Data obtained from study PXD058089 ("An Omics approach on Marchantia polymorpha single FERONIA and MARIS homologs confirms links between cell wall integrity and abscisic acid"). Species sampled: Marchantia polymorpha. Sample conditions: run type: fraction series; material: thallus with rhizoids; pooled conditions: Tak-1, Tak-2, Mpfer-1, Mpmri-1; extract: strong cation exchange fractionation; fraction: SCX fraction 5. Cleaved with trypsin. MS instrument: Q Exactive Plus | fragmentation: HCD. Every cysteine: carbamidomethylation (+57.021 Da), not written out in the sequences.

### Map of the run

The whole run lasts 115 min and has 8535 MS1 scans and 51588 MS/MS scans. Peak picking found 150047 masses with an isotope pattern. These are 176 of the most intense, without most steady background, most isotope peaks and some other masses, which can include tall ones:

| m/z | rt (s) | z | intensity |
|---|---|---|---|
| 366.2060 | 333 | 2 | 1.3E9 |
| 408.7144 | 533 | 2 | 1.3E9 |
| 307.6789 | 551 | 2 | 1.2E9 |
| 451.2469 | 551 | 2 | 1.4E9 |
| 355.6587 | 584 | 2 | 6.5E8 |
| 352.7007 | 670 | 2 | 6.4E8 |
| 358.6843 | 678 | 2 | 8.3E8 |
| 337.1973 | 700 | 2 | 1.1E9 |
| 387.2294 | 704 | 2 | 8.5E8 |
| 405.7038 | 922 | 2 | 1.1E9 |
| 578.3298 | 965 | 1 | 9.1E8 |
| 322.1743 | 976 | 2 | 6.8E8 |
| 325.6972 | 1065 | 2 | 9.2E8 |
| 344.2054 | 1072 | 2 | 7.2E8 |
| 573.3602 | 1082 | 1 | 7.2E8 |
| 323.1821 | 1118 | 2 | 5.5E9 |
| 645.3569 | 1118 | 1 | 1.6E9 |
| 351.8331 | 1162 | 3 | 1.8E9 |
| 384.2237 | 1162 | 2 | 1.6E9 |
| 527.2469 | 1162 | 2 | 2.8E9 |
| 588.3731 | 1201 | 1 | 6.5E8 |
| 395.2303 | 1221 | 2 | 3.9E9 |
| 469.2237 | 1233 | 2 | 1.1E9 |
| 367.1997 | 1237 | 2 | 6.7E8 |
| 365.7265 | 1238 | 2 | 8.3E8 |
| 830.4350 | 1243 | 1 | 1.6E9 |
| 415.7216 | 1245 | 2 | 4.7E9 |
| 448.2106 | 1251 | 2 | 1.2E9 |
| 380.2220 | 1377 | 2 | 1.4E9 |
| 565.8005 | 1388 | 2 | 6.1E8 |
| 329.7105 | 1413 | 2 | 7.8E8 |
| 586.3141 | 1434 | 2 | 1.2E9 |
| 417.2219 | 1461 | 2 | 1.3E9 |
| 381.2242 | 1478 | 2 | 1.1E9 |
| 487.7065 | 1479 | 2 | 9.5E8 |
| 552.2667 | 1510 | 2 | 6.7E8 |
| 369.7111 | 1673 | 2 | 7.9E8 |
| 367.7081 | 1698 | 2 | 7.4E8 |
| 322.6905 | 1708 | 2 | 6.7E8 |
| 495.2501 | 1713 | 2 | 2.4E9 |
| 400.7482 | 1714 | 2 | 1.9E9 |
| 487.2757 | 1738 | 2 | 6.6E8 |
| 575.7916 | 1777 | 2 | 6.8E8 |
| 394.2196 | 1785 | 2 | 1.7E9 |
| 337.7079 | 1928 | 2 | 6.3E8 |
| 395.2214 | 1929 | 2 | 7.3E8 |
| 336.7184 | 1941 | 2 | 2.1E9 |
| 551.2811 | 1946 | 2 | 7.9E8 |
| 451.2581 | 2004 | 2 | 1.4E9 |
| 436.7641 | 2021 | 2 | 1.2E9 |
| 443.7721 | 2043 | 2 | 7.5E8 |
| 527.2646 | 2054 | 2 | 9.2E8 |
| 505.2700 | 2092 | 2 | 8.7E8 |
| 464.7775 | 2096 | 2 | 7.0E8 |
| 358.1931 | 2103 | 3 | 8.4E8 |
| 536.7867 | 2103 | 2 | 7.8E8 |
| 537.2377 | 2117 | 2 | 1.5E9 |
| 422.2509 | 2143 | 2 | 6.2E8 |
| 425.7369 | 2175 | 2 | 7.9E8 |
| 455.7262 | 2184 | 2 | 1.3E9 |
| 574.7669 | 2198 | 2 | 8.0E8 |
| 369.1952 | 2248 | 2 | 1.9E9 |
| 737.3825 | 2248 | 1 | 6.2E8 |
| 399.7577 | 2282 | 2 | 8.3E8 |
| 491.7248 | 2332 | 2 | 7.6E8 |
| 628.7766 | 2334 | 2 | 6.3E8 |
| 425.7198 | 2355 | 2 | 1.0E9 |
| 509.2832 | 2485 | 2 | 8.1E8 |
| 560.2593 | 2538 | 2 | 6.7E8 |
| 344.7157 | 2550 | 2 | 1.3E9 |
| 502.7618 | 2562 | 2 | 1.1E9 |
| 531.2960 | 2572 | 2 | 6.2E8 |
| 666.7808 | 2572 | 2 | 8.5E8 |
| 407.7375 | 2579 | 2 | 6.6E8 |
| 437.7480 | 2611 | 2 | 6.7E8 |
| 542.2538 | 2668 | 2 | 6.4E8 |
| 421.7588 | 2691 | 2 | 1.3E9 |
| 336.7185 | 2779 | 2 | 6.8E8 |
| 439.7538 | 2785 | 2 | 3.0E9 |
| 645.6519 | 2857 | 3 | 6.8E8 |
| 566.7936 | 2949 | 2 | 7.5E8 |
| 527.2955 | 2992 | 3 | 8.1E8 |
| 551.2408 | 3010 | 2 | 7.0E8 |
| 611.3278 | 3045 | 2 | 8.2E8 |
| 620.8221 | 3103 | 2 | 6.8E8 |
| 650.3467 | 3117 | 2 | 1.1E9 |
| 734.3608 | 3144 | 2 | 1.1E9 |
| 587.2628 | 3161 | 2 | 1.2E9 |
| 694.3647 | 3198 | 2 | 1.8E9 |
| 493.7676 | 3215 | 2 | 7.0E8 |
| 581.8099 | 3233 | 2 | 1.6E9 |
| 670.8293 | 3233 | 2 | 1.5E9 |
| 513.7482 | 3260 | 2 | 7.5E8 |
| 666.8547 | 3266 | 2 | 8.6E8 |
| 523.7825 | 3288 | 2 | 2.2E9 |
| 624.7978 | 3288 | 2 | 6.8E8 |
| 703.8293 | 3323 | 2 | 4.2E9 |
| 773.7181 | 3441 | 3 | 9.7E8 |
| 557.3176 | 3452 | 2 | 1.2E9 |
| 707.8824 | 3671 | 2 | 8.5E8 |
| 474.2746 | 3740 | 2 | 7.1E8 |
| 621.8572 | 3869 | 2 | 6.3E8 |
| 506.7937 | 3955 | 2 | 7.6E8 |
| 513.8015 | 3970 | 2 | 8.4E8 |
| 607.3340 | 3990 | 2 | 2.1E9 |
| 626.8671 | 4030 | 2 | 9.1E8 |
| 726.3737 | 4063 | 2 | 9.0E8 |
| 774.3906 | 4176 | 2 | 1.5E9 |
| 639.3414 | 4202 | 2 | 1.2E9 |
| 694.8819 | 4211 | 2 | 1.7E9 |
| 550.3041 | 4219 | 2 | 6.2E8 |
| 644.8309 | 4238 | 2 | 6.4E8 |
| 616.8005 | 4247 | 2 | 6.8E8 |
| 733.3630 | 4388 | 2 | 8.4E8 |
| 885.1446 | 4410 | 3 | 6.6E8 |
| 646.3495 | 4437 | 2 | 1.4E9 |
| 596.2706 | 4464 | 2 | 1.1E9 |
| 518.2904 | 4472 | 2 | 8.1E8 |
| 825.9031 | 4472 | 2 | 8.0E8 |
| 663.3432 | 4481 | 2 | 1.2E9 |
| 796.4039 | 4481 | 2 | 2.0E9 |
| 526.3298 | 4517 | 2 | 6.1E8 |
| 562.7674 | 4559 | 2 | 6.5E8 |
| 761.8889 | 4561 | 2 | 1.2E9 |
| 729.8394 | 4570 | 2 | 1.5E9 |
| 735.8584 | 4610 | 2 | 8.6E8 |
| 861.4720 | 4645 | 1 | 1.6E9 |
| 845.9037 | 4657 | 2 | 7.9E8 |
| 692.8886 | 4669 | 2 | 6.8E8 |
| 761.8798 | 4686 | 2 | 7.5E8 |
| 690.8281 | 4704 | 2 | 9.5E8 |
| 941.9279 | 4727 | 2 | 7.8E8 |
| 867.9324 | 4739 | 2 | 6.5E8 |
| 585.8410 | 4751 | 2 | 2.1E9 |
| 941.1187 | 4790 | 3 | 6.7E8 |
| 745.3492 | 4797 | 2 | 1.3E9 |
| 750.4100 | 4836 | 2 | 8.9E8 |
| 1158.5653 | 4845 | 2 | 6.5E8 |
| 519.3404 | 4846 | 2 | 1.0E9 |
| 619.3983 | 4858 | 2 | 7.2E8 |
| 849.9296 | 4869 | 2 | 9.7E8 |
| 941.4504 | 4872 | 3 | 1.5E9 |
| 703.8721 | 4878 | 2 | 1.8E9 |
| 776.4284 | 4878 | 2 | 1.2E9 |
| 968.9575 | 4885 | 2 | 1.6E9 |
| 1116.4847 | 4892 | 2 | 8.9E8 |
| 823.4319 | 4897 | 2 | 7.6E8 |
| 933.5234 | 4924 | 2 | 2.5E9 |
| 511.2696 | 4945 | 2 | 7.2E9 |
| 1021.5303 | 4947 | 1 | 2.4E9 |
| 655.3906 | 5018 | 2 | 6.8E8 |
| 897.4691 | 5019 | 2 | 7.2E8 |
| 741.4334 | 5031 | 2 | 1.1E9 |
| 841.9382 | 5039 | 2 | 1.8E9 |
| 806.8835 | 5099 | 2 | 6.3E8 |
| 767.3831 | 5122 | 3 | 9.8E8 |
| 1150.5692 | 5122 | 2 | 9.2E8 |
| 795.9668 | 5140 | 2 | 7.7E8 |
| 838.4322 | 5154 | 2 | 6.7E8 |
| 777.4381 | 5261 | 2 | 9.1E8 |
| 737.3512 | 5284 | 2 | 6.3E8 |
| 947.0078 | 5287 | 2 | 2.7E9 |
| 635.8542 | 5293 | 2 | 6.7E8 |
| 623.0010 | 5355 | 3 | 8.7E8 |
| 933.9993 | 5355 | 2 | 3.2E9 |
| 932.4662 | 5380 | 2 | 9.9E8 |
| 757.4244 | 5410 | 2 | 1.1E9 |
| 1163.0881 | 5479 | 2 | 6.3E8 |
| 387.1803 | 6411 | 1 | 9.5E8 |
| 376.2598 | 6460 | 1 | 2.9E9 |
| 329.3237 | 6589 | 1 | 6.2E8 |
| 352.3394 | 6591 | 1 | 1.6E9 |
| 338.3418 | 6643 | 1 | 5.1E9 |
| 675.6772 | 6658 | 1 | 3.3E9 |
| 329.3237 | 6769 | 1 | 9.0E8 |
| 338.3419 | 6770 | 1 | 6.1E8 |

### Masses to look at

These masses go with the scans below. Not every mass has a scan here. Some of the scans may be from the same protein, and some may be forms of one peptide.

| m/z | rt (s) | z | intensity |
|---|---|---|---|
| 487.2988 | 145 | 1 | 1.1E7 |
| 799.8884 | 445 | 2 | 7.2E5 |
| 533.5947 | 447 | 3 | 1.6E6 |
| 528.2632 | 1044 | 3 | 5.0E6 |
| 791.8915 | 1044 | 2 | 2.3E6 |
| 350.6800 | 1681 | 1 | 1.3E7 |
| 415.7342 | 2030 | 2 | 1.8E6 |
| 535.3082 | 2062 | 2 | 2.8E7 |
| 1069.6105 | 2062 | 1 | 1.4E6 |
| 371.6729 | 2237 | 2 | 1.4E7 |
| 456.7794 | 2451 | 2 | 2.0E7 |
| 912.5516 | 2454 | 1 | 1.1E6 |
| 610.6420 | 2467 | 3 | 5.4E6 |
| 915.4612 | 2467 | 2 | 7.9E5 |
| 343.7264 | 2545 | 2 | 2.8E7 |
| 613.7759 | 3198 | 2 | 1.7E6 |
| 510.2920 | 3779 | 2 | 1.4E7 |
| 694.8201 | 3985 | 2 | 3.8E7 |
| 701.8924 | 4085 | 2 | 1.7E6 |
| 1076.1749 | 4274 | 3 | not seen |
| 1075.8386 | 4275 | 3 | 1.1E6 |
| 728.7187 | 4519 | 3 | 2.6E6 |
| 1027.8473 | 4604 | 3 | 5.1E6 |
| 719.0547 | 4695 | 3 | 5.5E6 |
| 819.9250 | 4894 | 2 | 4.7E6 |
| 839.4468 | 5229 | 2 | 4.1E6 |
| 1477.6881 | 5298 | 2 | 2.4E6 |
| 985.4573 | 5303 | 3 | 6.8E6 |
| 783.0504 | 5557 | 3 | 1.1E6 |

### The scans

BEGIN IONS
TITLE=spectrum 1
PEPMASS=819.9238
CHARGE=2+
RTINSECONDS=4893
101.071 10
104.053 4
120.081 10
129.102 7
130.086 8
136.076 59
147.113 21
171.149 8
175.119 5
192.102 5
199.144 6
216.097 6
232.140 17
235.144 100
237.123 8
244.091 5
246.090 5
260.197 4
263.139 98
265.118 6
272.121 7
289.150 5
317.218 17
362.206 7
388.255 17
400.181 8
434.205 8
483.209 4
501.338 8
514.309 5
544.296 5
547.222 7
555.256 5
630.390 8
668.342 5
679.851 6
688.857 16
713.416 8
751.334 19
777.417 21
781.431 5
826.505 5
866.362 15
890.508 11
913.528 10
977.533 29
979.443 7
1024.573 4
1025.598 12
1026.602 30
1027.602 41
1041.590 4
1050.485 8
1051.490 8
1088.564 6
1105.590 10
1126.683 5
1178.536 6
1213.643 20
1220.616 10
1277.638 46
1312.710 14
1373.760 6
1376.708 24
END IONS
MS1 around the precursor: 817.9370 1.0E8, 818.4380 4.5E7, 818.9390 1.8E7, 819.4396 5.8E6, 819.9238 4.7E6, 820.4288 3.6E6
Ranking: {"YVVGDQSIM[Oxidation]ELAGIK": "99%"}
Protein: Diphosphomevalonate decarboxylase (AXG93_1154s1720, A0A176WRG8)
Matched peaks:
235.144,a2
263.139,b2
136.076,Y immonium
1277.638,y12
977.533,y9
1376.708,y13
147.113,y1
777.417,y7
1213.643,y12-CH4SO
388.255,y4
317.218,y3
688.857,y13^2+
1312.710,y13-CH4SO
890.508,y8
913.528,y9-CH4SO
1105.590,y10
1220.616,y11
101.071,Q immonium
501.338,y5
713.416,y7-CH4SO
171.149,internal VV-CO
130.086,y1-NH3
400.181,internal VGDQ
129.102,y1-H2O
362.206,b3
272.121,internal VGD
1088.564,y10-NH3
216.097,internal QS
679.851,y13-H2O^2+
199.144,internal VV
544.296,y10-H2O^2+
244.091,internal DQ
826.505,y8-CH4SO
1041.590,y10-CH4SO
104.053,M immonium
260.197,y2

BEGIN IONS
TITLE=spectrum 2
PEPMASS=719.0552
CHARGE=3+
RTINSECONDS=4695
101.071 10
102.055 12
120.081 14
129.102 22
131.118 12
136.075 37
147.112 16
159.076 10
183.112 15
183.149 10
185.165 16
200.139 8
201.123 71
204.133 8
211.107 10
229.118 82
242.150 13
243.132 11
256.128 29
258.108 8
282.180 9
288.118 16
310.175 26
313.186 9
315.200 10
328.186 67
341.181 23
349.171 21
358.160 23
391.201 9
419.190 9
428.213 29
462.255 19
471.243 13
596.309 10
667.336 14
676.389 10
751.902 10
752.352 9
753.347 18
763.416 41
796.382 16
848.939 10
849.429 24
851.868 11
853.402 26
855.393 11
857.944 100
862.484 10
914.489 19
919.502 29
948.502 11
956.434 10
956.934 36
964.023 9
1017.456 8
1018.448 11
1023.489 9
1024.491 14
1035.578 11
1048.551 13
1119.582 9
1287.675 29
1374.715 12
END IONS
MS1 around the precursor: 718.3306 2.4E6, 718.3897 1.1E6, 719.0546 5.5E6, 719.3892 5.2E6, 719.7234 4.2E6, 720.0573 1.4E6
Ranking: {"EVVIPDKSPAAEGVSTIISDK": "99%"}
Protein: C2H2-type domain-containing protein (AXG93_2294s1380, A0A176WEI8)
Matched peaks:
857.944,y17^2+
229.118,b2
201.123,a2
328.186,b3
763.416,y7
256.128,internal SPA
919.502,y9
428.213,internal PDKS
1287.675,y13
310.175,b3-H2O
849.429,y17-NH3^2+
341.181,internal PDK
129.102,y1-H2O
349.171,y3
462.255,y4
914.489,y18^2+
147.112,y1
1048.551,y10
1374.715,y14
102.055,a1
948.502,b9-NH3
848.939,y17-H2O^2+
862.484,y8
676.389,y6
211.107,b2-H2O
751.902,y15^2+
964.023,y19^2+
313.186,internal KSP
1119.582,y11
258.108,internal AEG

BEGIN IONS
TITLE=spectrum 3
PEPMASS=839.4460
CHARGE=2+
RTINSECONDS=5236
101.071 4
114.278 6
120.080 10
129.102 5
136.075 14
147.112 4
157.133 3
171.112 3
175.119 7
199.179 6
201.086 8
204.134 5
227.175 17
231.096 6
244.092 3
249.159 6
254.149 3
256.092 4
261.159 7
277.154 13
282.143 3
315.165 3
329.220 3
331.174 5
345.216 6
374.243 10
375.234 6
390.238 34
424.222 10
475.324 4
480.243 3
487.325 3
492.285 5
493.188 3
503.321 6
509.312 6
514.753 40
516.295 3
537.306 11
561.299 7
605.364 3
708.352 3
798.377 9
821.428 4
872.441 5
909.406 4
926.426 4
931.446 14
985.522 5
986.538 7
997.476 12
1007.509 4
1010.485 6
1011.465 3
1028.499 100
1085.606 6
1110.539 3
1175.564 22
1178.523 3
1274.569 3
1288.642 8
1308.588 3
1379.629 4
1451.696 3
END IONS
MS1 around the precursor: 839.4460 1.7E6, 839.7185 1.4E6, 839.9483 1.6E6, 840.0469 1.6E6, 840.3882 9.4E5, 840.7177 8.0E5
Ranking: {"ILYLFPPASDADISR": "99%"}
Protein: Diphosphomevalonate decarboxylase (AXG93_1154s1720, A0A176WRG8)
Matched peaks:
1028.499,y10
514.753,y10^2+
390.238,b3
1175.564,y11
227.175,b2
136.075,Y immonium
931.446,y9
277.154,internal LY
537.306,internal LYLF
424.222,internal YLF
120.080,F immonium
1288.642,y12
175.119,y1
561.299,y5
261.159,internal LF
375.234,y3
1010.485,y10-H2O
199.179,a2
503.321,b4
249.159,internal LY-CO
475.324,a4
1011.465,y10-NH3

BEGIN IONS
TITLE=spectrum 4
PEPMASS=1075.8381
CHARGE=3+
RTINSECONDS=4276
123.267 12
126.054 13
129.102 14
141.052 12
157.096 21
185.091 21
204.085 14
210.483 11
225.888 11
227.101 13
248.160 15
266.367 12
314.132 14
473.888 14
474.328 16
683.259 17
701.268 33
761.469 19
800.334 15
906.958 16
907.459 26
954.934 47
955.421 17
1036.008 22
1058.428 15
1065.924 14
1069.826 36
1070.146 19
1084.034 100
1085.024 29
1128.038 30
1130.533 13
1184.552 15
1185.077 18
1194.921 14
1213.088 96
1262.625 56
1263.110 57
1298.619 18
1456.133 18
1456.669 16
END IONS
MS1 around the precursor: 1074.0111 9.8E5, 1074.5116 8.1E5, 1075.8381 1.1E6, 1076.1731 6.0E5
Ranking: {"SPESDNAVGNSPPCPRPVDQEDDTSVLLTK picked at isotope +1": "80%", "SPESDNAVGNSPPCPRPVDQ[Deamidated]EDDTSVLLTK": "5%"}
The extra dalton could be deamidation or an isotope peak.
Protein: C2H2-type domain-containing protein (AXG93_2294s1380, A0A176WEI8)
Matched peaks (best match):
1084.034,y19^2+
1213.088,y22^2+
1262.625,y23^2+
1069.826,parent-NH3^3+
701.268,b7
907.459,y16^2+ isotope
185.091,b2
157.096,a2
761.469,y7
683.259,b7-H2O
906.958,y16^2+
474.328,y4
800.334,b8
1184.552,y21^2+
248.160,y2
1058.428,b11
129.102,y1-H2O
314.132,b3
227.101,internal PE

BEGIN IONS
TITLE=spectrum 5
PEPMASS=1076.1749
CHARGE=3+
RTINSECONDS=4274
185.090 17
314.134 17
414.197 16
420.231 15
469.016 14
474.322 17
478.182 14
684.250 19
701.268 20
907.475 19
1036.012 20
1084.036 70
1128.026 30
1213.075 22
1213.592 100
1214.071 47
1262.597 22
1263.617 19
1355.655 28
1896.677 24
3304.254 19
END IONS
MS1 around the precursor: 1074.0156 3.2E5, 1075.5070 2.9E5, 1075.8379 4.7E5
Ranking: {"SPESDNAVGNSPPCPRPVDQEDDTSVLLTK picked at isotope +2": "60%"}
Protein: C2H2-type domain-containing protein (AXG93_2294s1380, A0A176WEI8), if the peptide is right
Matched peaks:
1084.036,y19^2+
1262.597,y23^2+
1213.075,y22^2+
701.268,b7
684.250,b7-NH3
185.090,b2
314.134,b3
474.322,y4

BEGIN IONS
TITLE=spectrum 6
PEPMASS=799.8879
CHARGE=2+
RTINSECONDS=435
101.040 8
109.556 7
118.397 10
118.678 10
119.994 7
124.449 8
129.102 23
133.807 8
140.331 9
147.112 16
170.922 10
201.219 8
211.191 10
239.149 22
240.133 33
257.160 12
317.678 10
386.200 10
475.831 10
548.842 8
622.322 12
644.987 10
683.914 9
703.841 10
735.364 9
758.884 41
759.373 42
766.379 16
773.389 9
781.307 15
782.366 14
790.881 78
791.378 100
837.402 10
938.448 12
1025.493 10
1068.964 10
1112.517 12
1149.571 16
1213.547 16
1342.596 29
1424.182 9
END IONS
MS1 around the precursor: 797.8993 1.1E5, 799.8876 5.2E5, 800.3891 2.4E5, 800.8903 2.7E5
Ranking: {"QKETSSTAGM[Oxidation]QTSVK": "99%"}
Protein: Diphosphomevalonate decarboxylase (AXG93_1154s1720, A0A176WRG8)
Matched peaks:
791.378,parent-NH3^2+
790.881,parent-H2O^2+
240.133,b2-NH3
1342.596,y13
129.102,y1-H2O
239.149,b2-H2O
147.112,y1
766.379,y7
1213.547,y12
1149.571,y12-CH4SO
1112.517,y11
257.160,b2
938.448,y9
1025.493,y10
837.402,y8
386.200,b3

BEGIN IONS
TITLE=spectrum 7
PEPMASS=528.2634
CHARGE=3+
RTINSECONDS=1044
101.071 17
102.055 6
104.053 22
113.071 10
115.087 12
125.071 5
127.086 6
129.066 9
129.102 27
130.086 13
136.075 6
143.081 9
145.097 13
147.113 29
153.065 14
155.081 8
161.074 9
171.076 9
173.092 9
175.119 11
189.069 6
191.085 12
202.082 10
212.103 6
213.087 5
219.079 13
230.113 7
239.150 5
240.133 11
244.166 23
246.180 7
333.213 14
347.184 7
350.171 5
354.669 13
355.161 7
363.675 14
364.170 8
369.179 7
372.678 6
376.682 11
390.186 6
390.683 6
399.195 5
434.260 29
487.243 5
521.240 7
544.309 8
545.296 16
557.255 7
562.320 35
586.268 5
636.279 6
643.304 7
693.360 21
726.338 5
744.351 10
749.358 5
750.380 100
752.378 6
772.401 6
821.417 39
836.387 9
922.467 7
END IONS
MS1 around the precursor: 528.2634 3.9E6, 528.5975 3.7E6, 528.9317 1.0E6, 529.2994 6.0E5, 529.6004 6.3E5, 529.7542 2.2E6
Against scan 6, the neutral mass is about 15.99 Da lighter. The peaks in common include that scan's y1. Moved by the same mass: that scan's y7 to 750.380, y8 to 821.417, y9 to 922.467.
Ranking: {"QKETSSTAGMQTSVK": "99%"}
Protein: Diphosphomevalonate decarboxylase (AXG93_1154s1720, A0A176WRG8)
Matched peaks:
750.380,y7
821.417,y8
562.320,y5
147.113,y1
434.260,y4
129.102,y1-H2O
104.053,M immonium
693.360,y6
101.071,a1
545.296,y5-NH3
333.213,y3
145.097,internal TA-CO
130.086,y1-NH3
240.133,b2-NH3
744.351,b7-H2O
129.066,internal AG
173.092,internal TA
161.074,internal GM-CO
155.081,internal TA-H2O
544.309,y5-H2O
369.179,b3-NH3
246.180,y2
643.304,b6-H2O
230.113,internal QT
922.467,y9
557.255,b5-NH3
347.184,y6^2+
189.069,internal GM
372.678,b7-H2O^2+
212.103,internal QT-H2O
102.055,E immonium
239.150,b2-H2O

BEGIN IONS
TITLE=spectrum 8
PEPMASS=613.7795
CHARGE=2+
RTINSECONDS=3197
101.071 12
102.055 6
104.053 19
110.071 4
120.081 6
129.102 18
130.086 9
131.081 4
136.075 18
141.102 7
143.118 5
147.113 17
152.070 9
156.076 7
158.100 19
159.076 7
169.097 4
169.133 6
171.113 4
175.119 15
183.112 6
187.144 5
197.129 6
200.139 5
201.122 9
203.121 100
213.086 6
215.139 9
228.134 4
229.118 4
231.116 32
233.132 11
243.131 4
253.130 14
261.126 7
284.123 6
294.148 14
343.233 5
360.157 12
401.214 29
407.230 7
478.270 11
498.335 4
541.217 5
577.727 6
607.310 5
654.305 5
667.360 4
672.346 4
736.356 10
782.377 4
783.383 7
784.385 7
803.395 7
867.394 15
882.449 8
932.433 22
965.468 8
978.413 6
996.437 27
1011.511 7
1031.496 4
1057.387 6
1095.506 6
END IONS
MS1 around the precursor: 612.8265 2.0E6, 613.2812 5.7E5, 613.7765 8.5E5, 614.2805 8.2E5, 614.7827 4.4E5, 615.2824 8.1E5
Ranking: {"MVEMEEAIM[Oxidation]K": "99%"}
Protein: Diphosphomevalonate decarboxylase (AXG93_1154s1720, A0A176WRG8)
Matched peaks:
203.121,a2
231.116,b2
996.437,y8
932.433,y8-CH4SO
104.053,M immonium
129.102,y1-H2O
147.113,y1
867.394,y7
294.148,y2
360.157,b3
233.132,internal IM[Oxidation]-CO
478.270,y4
736.356,y6
201.122,internal VE-CO
130.086,y1-NH3
803.395,y7-CH4SO
261.126,internal IM[Oxidation]
407.230,y3
102.055,E immonium
1095.506,y9
607.310,y5
343.233,y3-CH4SO
229.118,internal VE

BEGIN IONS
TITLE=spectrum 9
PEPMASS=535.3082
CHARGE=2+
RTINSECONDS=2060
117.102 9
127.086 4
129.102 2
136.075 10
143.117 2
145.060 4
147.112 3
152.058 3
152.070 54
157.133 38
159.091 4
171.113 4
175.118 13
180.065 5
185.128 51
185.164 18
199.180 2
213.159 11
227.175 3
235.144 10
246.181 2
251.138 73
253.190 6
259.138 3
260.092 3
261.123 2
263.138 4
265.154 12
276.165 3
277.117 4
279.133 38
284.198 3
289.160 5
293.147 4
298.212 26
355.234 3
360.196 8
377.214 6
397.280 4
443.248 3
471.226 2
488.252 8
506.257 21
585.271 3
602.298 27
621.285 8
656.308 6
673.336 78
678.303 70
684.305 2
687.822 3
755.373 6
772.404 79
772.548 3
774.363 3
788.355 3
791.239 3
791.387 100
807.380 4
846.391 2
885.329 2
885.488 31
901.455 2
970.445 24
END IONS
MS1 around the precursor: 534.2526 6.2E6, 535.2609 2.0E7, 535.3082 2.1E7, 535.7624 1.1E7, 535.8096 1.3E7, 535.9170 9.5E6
Ranking: {"ALIVANQANR": "99%"}
Protein: Small ribosomal subunit protein uS9c (AXG93_4012s1340, A0A176VLC2)
Matched peaks:
772.404,y7
673.336,y6
185.128,b2
157.133,a2
885.488,y8
602.298,y5
298.212,b3
185.164,internal IV-CO
175.118,y1
213.159,internal IV
488.252,y4
360.196,y3
656.308,y6-NH3
755.373,y7-NH3
289.160,y2
397.280,b4
171.113,internal VA
443.248,y8^2+
585.271,y5-NH3
227.175,internal LI
284.198,internal IVA
199.180,internal LI-CO
143.117,internal VA-CO
471.226,y4-NH3

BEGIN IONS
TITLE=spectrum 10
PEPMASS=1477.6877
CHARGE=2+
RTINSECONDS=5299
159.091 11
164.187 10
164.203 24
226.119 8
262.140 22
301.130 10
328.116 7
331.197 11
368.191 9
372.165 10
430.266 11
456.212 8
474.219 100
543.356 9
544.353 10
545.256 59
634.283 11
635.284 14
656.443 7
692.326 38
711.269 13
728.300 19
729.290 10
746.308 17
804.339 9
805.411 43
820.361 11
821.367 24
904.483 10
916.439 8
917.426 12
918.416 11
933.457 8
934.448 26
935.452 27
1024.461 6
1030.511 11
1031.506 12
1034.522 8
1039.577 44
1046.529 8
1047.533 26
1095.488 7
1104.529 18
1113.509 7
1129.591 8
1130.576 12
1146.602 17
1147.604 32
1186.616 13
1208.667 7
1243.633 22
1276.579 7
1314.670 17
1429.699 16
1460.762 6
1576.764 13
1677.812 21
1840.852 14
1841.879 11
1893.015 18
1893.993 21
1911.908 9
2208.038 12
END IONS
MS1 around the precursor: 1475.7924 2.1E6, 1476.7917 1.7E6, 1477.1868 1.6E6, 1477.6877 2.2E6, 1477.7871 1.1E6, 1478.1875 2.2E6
Ranking: {"WNASEGTPQAAYTFDAGPNAVLFAPDDK picked at isotope +1": "99%"}
Protein: Diphosphomevalonate decarboxylase (AXG93_1154s1720, A0A176WRG8)
Matched peaks:
474.219,y4
545.256,y5
805.411,y7
692.326,y6
262.140,y2
1243.633,y12
1677.812,y16
728.300,b7-H2O
1104.529,y21^2+
1314.670,y13
746.308,b7
1429.699,y14
1840.852,y17
1576.764,y15
1186.616,y11
2208.038,y21
159.091,W immonium
372.165,b3
904.483,y8
729.290,b7-NH3
301.130,b2
368.191,internal PQAA
1911.908,y18
226.119,internal PQ
456.212,y4-H2O
328.116,internal PDD
1113.509,b11
1095.488,b11-H2O
1024.461,b10-H2O

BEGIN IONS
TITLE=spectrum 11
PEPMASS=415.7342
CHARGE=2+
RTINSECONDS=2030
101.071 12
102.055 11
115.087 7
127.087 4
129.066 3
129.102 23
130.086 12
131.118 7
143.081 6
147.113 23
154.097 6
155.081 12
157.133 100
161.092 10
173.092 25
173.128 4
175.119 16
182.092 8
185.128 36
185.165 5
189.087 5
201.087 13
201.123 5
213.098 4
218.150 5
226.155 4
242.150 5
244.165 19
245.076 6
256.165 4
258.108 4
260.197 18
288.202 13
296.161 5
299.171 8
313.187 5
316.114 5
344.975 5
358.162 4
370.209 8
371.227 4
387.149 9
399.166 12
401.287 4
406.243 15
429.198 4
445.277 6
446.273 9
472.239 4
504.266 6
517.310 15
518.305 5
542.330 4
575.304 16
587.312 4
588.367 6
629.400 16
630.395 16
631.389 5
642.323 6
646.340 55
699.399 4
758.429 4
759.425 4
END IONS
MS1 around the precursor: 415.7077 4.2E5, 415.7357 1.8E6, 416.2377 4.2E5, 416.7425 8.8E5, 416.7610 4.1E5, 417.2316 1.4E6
Ranking: {"ALAADELK": "99%"}
Protein: C2H2-type domain-containing protein (AXG93_2294s1380, A0A176WEI8)
Matched peaks:
157.133,a2
646.340,y6
185.128,b2
129.102,y1-H2O
147.113,y1
260.197,y2
575.304,y5
130.086,y1-NH3
102.055,E immonium
387.149,internal AADE
504.266,y4
316.114,internal ADE
256.165,b3
759.425,y7
371.227,y3-H2O
429.198,internal ADEL
258.108,internal AAD
358.162,internal DEL

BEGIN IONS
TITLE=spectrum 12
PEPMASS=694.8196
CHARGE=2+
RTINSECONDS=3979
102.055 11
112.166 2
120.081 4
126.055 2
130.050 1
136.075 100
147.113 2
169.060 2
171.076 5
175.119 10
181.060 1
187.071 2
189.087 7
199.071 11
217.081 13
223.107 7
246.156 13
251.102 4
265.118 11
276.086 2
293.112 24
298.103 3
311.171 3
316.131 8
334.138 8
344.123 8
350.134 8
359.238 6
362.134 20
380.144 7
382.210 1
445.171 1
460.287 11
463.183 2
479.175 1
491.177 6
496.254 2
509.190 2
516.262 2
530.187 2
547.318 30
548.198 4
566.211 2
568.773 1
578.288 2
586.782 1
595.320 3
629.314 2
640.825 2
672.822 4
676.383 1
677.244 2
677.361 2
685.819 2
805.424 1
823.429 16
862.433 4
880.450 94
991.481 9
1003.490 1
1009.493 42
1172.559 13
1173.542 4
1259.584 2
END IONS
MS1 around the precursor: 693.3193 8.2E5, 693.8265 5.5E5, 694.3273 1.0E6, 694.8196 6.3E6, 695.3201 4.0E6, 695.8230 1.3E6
Ranking: {"ESYEGEFSTIAR": "99%"}
Protein: Diphosphomevalonate decarboxylase (AXG93_1154s1720, A0A176WRG8)
Matched peaks:
136.075,Y immonium
880.450,y8
1009.493,y9
547.318,y5
293.112,internal YE
362.134,b3-H2O
823.429,y7
217.081,b2
1172.559,y10
246.156,y2
199.071,b2-H2O
265.118,internal YE-CO
102.055,a1
460.287,y4
175.119,y1
991.481,y9-H2O
350.134,internal YEG
334.138,internal GEF
316.131,internal GEF-H2O
223.107,internal SY-CO
380.144,b3
189.087,a2
491.177,b4-H2O
359.238,y3
120.081,F immonium
251.102,internal SY
548.198,b5-H2O
862.433,y8-H2O
187.071,internal EG
463.183,internal EGEF
509.190,b4
677.244,b6-H2O
685.819,parent-H2O^2+
169.060,internal EG-H2O
1259.584,y11
677.361,y6-NH3
566.211,b5
479.175,internal YEGE
586.782,y10^2+
676.383,y6-H2O
805.424,y7-H2O

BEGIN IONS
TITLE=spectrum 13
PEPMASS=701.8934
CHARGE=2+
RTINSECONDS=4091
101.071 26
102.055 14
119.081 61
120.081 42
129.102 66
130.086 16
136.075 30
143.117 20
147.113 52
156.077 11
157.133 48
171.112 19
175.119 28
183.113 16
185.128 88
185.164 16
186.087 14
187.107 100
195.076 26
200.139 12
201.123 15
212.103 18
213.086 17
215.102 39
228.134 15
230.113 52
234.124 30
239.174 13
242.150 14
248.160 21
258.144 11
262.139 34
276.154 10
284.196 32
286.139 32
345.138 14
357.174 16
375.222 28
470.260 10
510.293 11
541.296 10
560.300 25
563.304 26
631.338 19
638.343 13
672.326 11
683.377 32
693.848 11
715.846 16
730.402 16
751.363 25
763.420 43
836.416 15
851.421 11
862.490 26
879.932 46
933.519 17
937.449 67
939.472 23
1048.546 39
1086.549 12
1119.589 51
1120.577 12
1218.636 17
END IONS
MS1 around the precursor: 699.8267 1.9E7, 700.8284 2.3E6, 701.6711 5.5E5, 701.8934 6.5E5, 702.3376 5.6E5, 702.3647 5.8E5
Ranking: {"ALVADAVTVSTVEK": "99%"}
Protein: C2H2-type domain-containing protein (AXG93_2294s1380, A0A176WEI8)
Matched peaks:
185.128,b2
129.102,y1-H2O
147.113,y1
1119.589,y11
157.133,a2
763.420,y7
1048.546,y10
286.139,internal VAD
284.196,b3
375.222,y3
862.490,y8
563.304,y5
560.300,y11^2+
1218.636,y12
933.519,y9
130.086,y1-NH3
357.174,internal VADA
102.055,E immonium
258.144,y2-H2O
541.296,b6
276.154,y2
470.260,b5

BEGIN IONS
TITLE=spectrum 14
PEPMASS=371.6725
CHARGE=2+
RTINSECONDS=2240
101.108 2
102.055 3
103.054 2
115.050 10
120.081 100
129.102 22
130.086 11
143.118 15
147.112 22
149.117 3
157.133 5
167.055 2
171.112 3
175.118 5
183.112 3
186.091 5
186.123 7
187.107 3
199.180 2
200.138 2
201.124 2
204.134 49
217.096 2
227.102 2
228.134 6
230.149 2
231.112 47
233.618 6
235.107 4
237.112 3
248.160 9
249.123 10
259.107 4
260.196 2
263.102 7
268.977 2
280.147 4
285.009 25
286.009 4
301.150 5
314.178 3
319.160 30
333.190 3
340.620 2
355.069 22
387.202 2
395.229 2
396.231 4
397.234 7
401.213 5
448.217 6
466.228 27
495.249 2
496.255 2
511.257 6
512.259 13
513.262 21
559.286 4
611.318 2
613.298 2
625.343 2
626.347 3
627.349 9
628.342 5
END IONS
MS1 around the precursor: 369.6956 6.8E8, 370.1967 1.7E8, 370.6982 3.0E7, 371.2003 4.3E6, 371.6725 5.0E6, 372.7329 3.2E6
Ranking: none found

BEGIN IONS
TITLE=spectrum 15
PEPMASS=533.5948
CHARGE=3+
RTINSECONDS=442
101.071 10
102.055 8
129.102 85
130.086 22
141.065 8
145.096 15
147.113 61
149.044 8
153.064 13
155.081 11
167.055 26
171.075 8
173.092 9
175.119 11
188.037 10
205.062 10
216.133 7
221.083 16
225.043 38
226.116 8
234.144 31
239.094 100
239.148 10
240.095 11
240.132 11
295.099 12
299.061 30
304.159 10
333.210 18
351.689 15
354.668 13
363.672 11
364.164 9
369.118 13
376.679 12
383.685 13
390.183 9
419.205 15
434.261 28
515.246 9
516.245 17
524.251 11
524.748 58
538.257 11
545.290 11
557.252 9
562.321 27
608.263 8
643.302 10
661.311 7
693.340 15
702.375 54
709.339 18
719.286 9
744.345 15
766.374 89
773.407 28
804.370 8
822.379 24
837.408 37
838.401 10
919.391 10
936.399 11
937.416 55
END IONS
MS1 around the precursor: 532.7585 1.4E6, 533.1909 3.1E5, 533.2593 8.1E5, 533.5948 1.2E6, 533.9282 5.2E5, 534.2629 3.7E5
The same neutral mass as scan 6, at another charge and at about the same time. The peaks in common include that scan's y1, y7 and y8.
Ranking: {"QKETSSTAGM[Oxidation]QTSVK": "98%"}
Protein: Diphosphomevalonate decarboxylase (AXG93_1154s1720, A0A176WRG8)
Matched peaks:
766.374,y7
129.102,y1-H2O
147.113,y1
702.375,y7-CH4SO
837.408,y8
773.407,y8-CH4SO
434.261,y4
562.321,y5
130.086,y1-NH3
709.339,y6
333.210,y3
419.205,y8^2+
744.345,b7-H2O
351.689,y7-CH4SO^2+
383.685,y7^2+
240.132,b2-NH3
545.290,y5-NH3
239.148,b2-H2O
101.071,a1
643.302,b6-H2O
557.252,b5-NH3
102.055,E immonium
661.311,b6

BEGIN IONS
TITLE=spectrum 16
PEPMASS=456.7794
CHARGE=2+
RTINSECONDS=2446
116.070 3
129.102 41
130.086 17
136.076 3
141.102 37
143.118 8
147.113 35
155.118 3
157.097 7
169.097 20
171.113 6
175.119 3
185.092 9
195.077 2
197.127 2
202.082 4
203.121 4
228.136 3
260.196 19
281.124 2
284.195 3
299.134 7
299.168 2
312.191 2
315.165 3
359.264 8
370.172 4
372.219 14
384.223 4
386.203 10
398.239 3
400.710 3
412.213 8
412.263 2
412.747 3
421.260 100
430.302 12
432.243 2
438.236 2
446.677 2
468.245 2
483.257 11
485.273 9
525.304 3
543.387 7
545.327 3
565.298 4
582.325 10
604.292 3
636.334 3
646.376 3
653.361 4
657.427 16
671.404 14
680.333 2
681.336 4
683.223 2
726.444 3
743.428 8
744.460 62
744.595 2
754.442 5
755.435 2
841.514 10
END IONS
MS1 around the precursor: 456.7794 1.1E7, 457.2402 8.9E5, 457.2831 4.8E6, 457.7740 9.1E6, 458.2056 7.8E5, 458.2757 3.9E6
Ranking: {"APSNIAVIK": "99%"}
Protein: Diphosphomevalonate decarboxylase (AXG93_1154s1720, A0A176WRG8)
Matched peaks:
421.260,y8^2+
744.460,y7
129.102,y1-H2O
141.102,a2
147.113,y1
169.097,b2
260.196,y2
130.086,y1-NH3
657.427,y6
430.302,y4
483.257,b5
386.203,internal SNIA
582.325,internal PSNIAV
841.514,y8
185.092,internal PS
359.264,y3
143.118,internal AV-CO
299.134,internal PSN
543.387,y5
157.097,internal PS-CO
171.113,internal AV
202.082,internal SN
653.361,b7
370.172,b4
726.444,y7-H2O
315.165,internal SNI
284.195,internal IAV
398.239,internal NIAV
636.334,b7-NH3
412.747,y8-NH3^2+
228.136,a3
281.124,internal PSN-H2O
299.168,internal NIA

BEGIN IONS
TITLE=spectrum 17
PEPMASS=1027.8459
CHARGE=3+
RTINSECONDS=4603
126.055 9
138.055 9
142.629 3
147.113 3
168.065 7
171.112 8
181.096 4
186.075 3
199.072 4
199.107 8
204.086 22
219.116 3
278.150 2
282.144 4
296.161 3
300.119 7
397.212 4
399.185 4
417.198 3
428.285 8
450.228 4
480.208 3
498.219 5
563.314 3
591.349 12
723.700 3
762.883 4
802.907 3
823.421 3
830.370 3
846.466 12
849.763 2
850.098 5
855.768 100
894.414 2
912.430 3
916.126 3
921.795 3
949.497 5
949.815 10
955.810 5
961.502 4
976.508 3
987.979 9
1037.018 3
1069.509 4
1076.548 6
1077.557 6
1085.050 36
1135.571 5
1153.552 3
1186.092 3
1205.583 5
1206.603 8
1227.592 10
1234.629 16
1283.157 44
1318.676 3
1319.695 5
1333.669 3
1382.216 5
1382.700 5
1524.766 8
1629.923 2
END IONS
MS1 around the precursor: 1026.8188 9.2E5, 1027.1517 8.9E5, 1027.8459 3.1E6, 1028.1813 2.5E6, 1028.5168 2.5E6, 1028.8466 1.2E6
Ranking: {"ESTPTPPTTPPAGFRPETSPAPGTDYPALK picked at isotope +1": "90%"}
Protein: C2H2-type domain-containing protein (AXG93_2294s1380, A0A176WEI8)
Matched peaks:
1283.157,y25^2+
1085.050,y21^2+
1234.629,y24^2+
591.349,y5
428.285,y4
300.119,b3-H2O
1076.548,y21-NH3^2+
1135.571,y22^2+
1382.216,y27^2+
498.219,b5-H2O
961.502,y9
199.072,b2-H2O
912.430,b9
1333.669,y26^2+
147.113,y1
1186.092,y23^2+
296.161,internal PTP
278.150,internal PTP-H2O
894.414,b9-H2O

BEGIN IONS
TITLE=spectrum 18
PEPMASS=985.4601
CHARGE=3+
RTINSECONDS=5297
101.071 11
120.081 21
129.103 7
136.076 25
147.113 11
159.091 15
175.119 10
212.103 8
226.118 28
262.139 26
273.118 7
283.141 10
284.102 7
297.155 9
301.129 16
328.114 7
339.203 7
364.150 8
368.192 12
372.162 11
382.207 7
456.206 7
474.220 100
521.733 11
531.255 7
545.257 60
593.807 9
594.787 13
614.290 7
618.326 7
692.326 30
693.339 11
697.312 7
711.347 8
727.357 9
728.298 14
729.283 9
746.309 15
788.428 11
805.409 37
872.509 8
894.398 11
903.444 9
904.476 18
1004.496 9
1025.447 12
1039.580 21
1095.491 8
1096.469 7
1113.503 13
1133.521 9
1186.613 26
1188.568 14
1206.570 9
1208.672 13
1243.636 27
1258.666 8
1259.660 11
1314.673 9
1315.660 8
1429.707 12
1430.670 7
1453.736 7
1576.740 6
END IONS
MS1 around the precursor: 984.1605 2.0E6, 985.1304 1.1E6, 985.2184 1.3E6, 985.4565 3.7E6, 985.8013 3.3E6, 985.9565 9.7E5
Ranking: {"WNASEGTPQAAYTFDAGPNAVLFAPDDK picked at isotope +1": "99%"}
Protein: Diphosphomevalonate decarboxylase (AXG93_1154s1720, A0A176WRG8)
Matched peaks:
474.220,y4
545.257,y5
805.409,y7
692.326,y6
226.118,internal PQ
1243.636,y12
1186.613,y11
262.139,y2
136.076,Y immonium
120.081,F immonium
904.476,y8
301.129,b2
746.309,b7
159.091,W immonium
728.298,b7-H2O
1113.503,b11
368.192,internal PQAA
1025.447,b10-NH3
1429.707,y14
372.162,b3
101.071,Q immonium
147.113,y1
283.141,internal PNA
729.283,b7-NH3
297.155,internal PQA
1314.673,y13
593.807,y11^2+
364.150,internal TFD
1095.491,b11-H2O
212.103,internal PN
284.102,b2-NH3
328.114,internal PDD
273.118,internal NAS
382.207,internal PNAV
531.255,internal PQAAY
129.103,y1-H2O
456.206,y4-H2O
1096.469,b11-NH3

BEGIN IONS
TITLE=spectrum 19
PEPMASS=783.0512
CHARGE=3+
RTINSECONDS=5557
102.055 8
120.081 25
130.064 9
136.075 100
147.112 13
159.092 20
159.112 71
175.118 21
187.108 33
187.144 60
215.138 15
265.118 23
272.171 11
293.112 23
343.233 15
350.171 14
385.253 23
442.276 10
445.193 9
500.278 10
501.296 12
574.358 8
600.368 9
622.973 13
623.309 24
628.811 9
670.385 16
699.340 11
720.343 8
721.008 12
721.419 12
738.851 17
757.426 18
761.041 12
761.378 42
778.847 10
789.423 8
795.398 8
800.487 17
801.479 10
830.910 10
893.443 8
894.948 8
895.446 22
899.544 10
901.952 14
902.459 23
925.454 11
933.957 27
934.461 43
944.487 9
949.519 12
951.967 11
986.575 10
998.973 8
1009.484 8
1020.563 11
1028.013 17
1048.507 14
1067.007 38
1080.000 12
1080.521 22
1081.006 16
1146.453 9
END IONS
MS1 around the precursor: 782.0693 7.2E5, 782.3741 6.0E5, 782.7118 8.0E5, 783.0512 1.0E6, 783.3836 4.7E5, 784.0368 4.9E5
Ranking: no confident match

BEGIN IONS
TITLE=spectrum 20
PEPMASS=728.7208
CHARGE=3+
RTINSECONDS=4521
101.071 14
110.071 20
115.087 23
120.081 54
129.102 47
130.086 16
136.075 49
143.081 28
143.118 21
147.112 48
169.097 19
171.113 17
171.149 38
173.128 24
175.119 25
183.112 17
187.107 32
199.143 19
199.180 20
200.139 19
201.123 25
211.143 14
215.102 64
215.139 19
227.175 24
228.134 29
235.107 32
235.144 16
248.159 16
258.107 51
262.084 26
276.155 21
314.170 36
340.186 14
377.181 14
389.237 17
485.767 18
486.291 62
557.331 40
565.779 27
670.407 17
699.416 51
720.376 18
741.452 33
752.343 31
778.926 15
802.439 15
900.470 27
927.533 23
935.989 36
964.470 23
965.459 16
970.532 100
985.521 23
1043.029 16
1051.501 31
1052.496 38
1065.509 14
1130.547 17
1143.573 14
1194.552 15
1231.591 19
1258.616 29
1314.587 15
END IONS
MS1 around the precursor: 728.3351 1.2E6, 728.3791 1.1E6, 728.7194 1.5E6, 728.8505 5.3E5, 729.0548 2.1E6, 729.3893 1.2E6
Ranking: {"VDVANEDITGKDSVAIAPLEK": "99%"}
Protein: C2H2-type domain-containing protein (AXG93_2294s1380, A0A176WEI8)
Matched peaks:
215.102,b2
486.291,y4
147.112,y1
129.102,y1-H2O
557.331,y5
314.170,b3
935.989,y18^2+
741.452,y7
187.107,a2
900.470,y17^2+
985.521,y19^2+
276.155,y2
670.407,y6
389.237,y3
1043.029,y20^2+
130.086,y1-NH3
778.926,y15^2+
340.186,internal PLE

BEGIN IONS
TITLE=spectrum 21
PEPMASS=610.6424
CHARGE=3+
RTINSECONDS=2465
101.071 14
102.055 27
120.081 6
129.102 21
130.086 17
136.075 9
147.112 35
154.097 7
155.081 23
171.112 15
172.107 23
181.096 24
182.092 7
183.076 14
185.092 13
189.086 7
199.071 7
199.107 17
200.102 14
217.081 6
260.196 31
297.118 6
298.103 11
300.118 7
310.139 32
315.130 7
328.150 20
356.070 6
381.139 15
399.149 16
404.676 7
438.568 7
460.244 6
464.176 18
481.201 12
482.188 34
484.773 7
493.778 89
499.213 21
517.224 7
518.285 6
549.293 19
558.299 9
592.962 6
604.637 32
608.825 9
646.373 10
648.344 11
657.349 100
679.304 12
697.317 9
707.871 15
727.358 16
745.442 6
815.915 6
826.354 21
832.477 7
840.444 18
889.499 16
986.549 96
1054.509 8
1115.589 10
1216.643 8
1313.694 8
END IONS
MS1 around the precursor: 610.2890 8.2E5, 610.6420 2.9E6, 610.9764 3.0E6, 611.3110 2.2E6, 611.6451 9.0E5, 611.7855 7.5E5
Ranking: {"QADTTPTEPGSVKEEIK": "99%"}
Protein: C2H2-type domain-containing protein (AXG93_2294s1380, A0A176WEI8)
Matched peaks:
657.349,y12^2+
986.549,y9
493.778,y9^2+
147.112,y1
310.139,internal PTE-H2O
604.637,parent-H2O^3+
260.196,y2
102.055,E immonium
181.096,internal TP-H2O
172.107,a2
155.081,internal PG
499.213,b5-H2O
129.102,y1-H2O
826.354,b8-H2O
328.150,internal PTE
549.293,y10-H2O^2+
199.107,internal TP
130.086,y1-NH3
889.499,y8
399.149,b4-NH3
707.871,y13^2+
171.112,internal TP-CO
200.102,b2
183.076,b2-NH3
101.071,a1
648.344,y12-H2O^2+
298.103,b3-NH3
646.373,y5
1115.589,y10
558.299,y10^2+
697.317,b7-H2O
608.825,y11^2+
1313.694,y12
1216.643,y11
182.092,b2-H2O
484.773,y9-H2O^2+
189.086,internal DT-CO
315.130,b3
517.224,b5
832.477,y7
199.071,internal DT-H2O
297.118,b3-H2O
518.285,y4
217.081,internal DT
815.915,y15^2+
745.442,y6

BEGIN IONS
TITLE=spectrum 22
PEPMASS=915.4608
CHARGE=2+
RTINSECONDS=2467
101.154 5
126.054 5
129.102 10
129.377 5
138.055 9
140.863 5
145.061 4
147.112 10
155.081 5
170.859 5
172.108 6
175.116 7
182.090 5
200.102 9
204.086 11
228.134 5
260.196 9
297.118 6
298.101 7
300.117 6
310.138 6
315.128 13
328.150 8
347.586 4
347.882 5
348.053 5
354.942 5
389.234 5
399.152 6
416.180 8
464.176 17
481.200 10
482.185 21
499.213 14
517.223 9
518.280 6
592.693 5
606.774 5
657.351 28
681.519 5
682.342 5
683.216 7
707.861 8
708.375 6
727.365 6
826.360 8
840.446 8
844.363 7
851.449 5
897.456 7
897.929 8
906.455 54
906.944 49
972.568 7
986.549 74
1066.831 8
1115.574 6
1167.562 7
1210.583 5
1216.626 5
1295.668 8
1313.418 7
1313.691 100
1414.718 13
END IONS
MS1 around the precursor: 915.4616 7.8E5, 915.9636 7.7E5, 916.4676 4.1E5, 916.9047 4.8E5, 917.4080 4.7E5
Same neutral mass as scan 21, in a different charge state and at about the same time. Shared peaks include scan 21's b5, y1, y2, y4, y9, y11, y12 and y12^2+.
Ranking: {"QADTTPTEPGSVKEEIK": "99%"}
Protein: C2H2-type domain-containing protein (AXG93_2294s1380, A0A176WEI8)
Matched peaks:
1313.691,y12
986.549,y9
906.455,parent-H2O^2+
906.944,parent-NH3^2+
657.351,y12^2+
499.213,b5-H2O
315.128,b3
147.112,y1
129.102,y1-H2O
260.196,y2
517.223,b5
200.102,b2
328.150,internal PTE
826.360,b8-H2O
1295.668,y12-H2O
416.180,b4
844.363,b8
298.101,b3-NH3
297.118,b3-H2O
172.108,a2
518.280,y4
399.152,b4-NH3
310.138,internal PTE-H2O
1216.626,y11
182.090,b2-H2O
155.081,internal PG
389.234,y3
145.061,internal GS

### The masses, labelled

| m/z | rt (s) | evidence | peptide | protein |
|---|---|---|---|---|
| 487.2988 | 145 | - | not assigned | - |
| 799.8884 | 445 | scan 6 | QKETSSTAGM[Oxidation]QTSVK | Diphosphomevalonate decarboxylase (A0A176WRG8) |
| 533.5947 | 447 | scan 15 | QKETSSTAGM[Oxidation]QTSVK | Diphosphomevalonate decarboxylase (A0A176WRG8) |
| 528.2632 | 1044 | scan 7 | QKETSSTAGMQTSVK | Diphosphomevalonate decarboxylase (A0A176WRG8) |
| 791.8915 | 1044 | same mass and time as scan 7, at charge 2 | QKETSSTAGMQTSVK | Diphosphomevalonate decarboxylase (A0A176WRG8) |
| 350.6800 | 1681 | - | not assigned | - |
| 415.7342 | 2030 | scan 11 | ALAADELK | C2H2-type domain-containing protein (A0A176WEI8) |
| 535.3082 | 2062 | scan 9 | ALIVANQANR | Small ribosomal subunit protein uS9c (A0A176VLC2) |
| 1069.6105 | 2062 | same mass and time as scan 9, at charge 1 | ALIVANQANR | Small ribosomal subunit protein uS9c (A0A176VLC2) |
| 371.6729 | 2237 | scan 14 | not assigned | - |
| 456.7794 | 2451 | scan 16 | APSNIAVIK | Diphosphomevalonate decarboxylase (A0A176WRG8) |
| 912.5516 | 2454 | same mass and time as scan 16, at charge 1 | APSNIAVIK | Diphosphomevalonate decarboxylase (A0A176WRG8) |
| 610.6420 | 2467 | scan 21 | QADTTPTEPGSVKEEIK | C2H2-type domain-containing protein (A0A176WEI8) |
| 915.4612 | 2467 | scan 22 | QADTTPTEPGSVKEEIK | C2H2-type domain-containing protein (A0A176WEI8) |
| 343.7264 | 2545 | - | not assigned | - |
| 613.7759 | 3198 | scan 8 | MVEMEEAIM[Oxidation]K | Diphosphomevalonate decarboxylase (A0A176WRG8) |
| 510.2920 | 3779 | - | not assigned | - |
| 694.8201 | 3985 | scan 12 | ESYEGEFSTIAR | Diphosphomevalonate decarboxylase (A0A176WRG8) |
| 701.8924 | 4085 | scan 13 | ALVADAVTVSTVEK | C2H2-type domain-containing protein (A0A176WEI8) |
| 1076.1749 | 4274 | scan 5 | SPESDNAVGNSPPCPRPVDQEDDTSVLLTK picked at isotope +2 (uncertain) | C2H2-type domain-containing protein (A0A176WEI8), if the peptide is right |
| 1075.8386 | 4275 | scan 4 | SPESDNAVGNSPPCPRPVDQEDDTSVLLTK picked at isotope +1 (uncertain) | C2H2-type domain-containing protein (A0A176WEI8) |
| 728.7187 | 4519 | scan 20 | VDVANEDITGKDSVAIAPLEK | C2H2-type domain-containing protein (A0A176WEI8) |
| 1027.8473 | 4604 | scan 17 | ESTPTPPTTPPAGFRPETSPAPGTDYPALK picked at isotope +1 | C2H2-type domain-containing protein (A0A176WEI8) |
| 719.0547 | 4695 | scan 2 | EVVIPDKSPAAEGVSTIISDK | C2H2-type domain-containing protein (A0A176WEI8) |
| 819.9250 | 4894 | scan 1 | YVVGDQSIM[Oxidation]ELAGIK | Diphosphomevalonate decarboxylase (A0A176WRG8) |
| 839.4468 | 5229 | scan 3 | ILYLFPPASDADISR | Diphosphomevalonate decarboxylase (A0A176WRG8) |
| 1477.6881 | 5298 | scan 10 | WNASEGTPQAAYTFDAGPNAVLFAPDDK picked at isotope +1 | Diphosphomevalonate decarboxylase (A0A176WRG8) |
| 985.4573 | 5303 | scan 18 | WNASEGTPQAAYTFDAGPNAVLFAPDDK picked at isotope +1 | Diphosphomevalonate decarboxylase (A0A176WRG8) |
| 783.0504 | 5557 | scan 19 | not assigned | - |

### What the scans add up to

- Scans 1, 3, 6, 7, 8, 10, 12, 15, 16 and 18: 7 peptides of Diphosphomevalonate decarboxylase (AXG93_1154s1720, A0A176WRG8). These scans cover residues 16-24, 148-159, 212-226, 243-252, 297-324 and 333-362 of its 419 residues.
- Scans 2, 4, 11, 13, 17, 20, 21 and 22: 7 peptides of C2H2-type domain-containing protein (AXG93_2294s1380, A0A176WEI8). These scans cover residues 98-127, 603-623, 652-665, 680-687, 793-830 and 965-994 of its 1153 residues. Scan 5 may belong here too.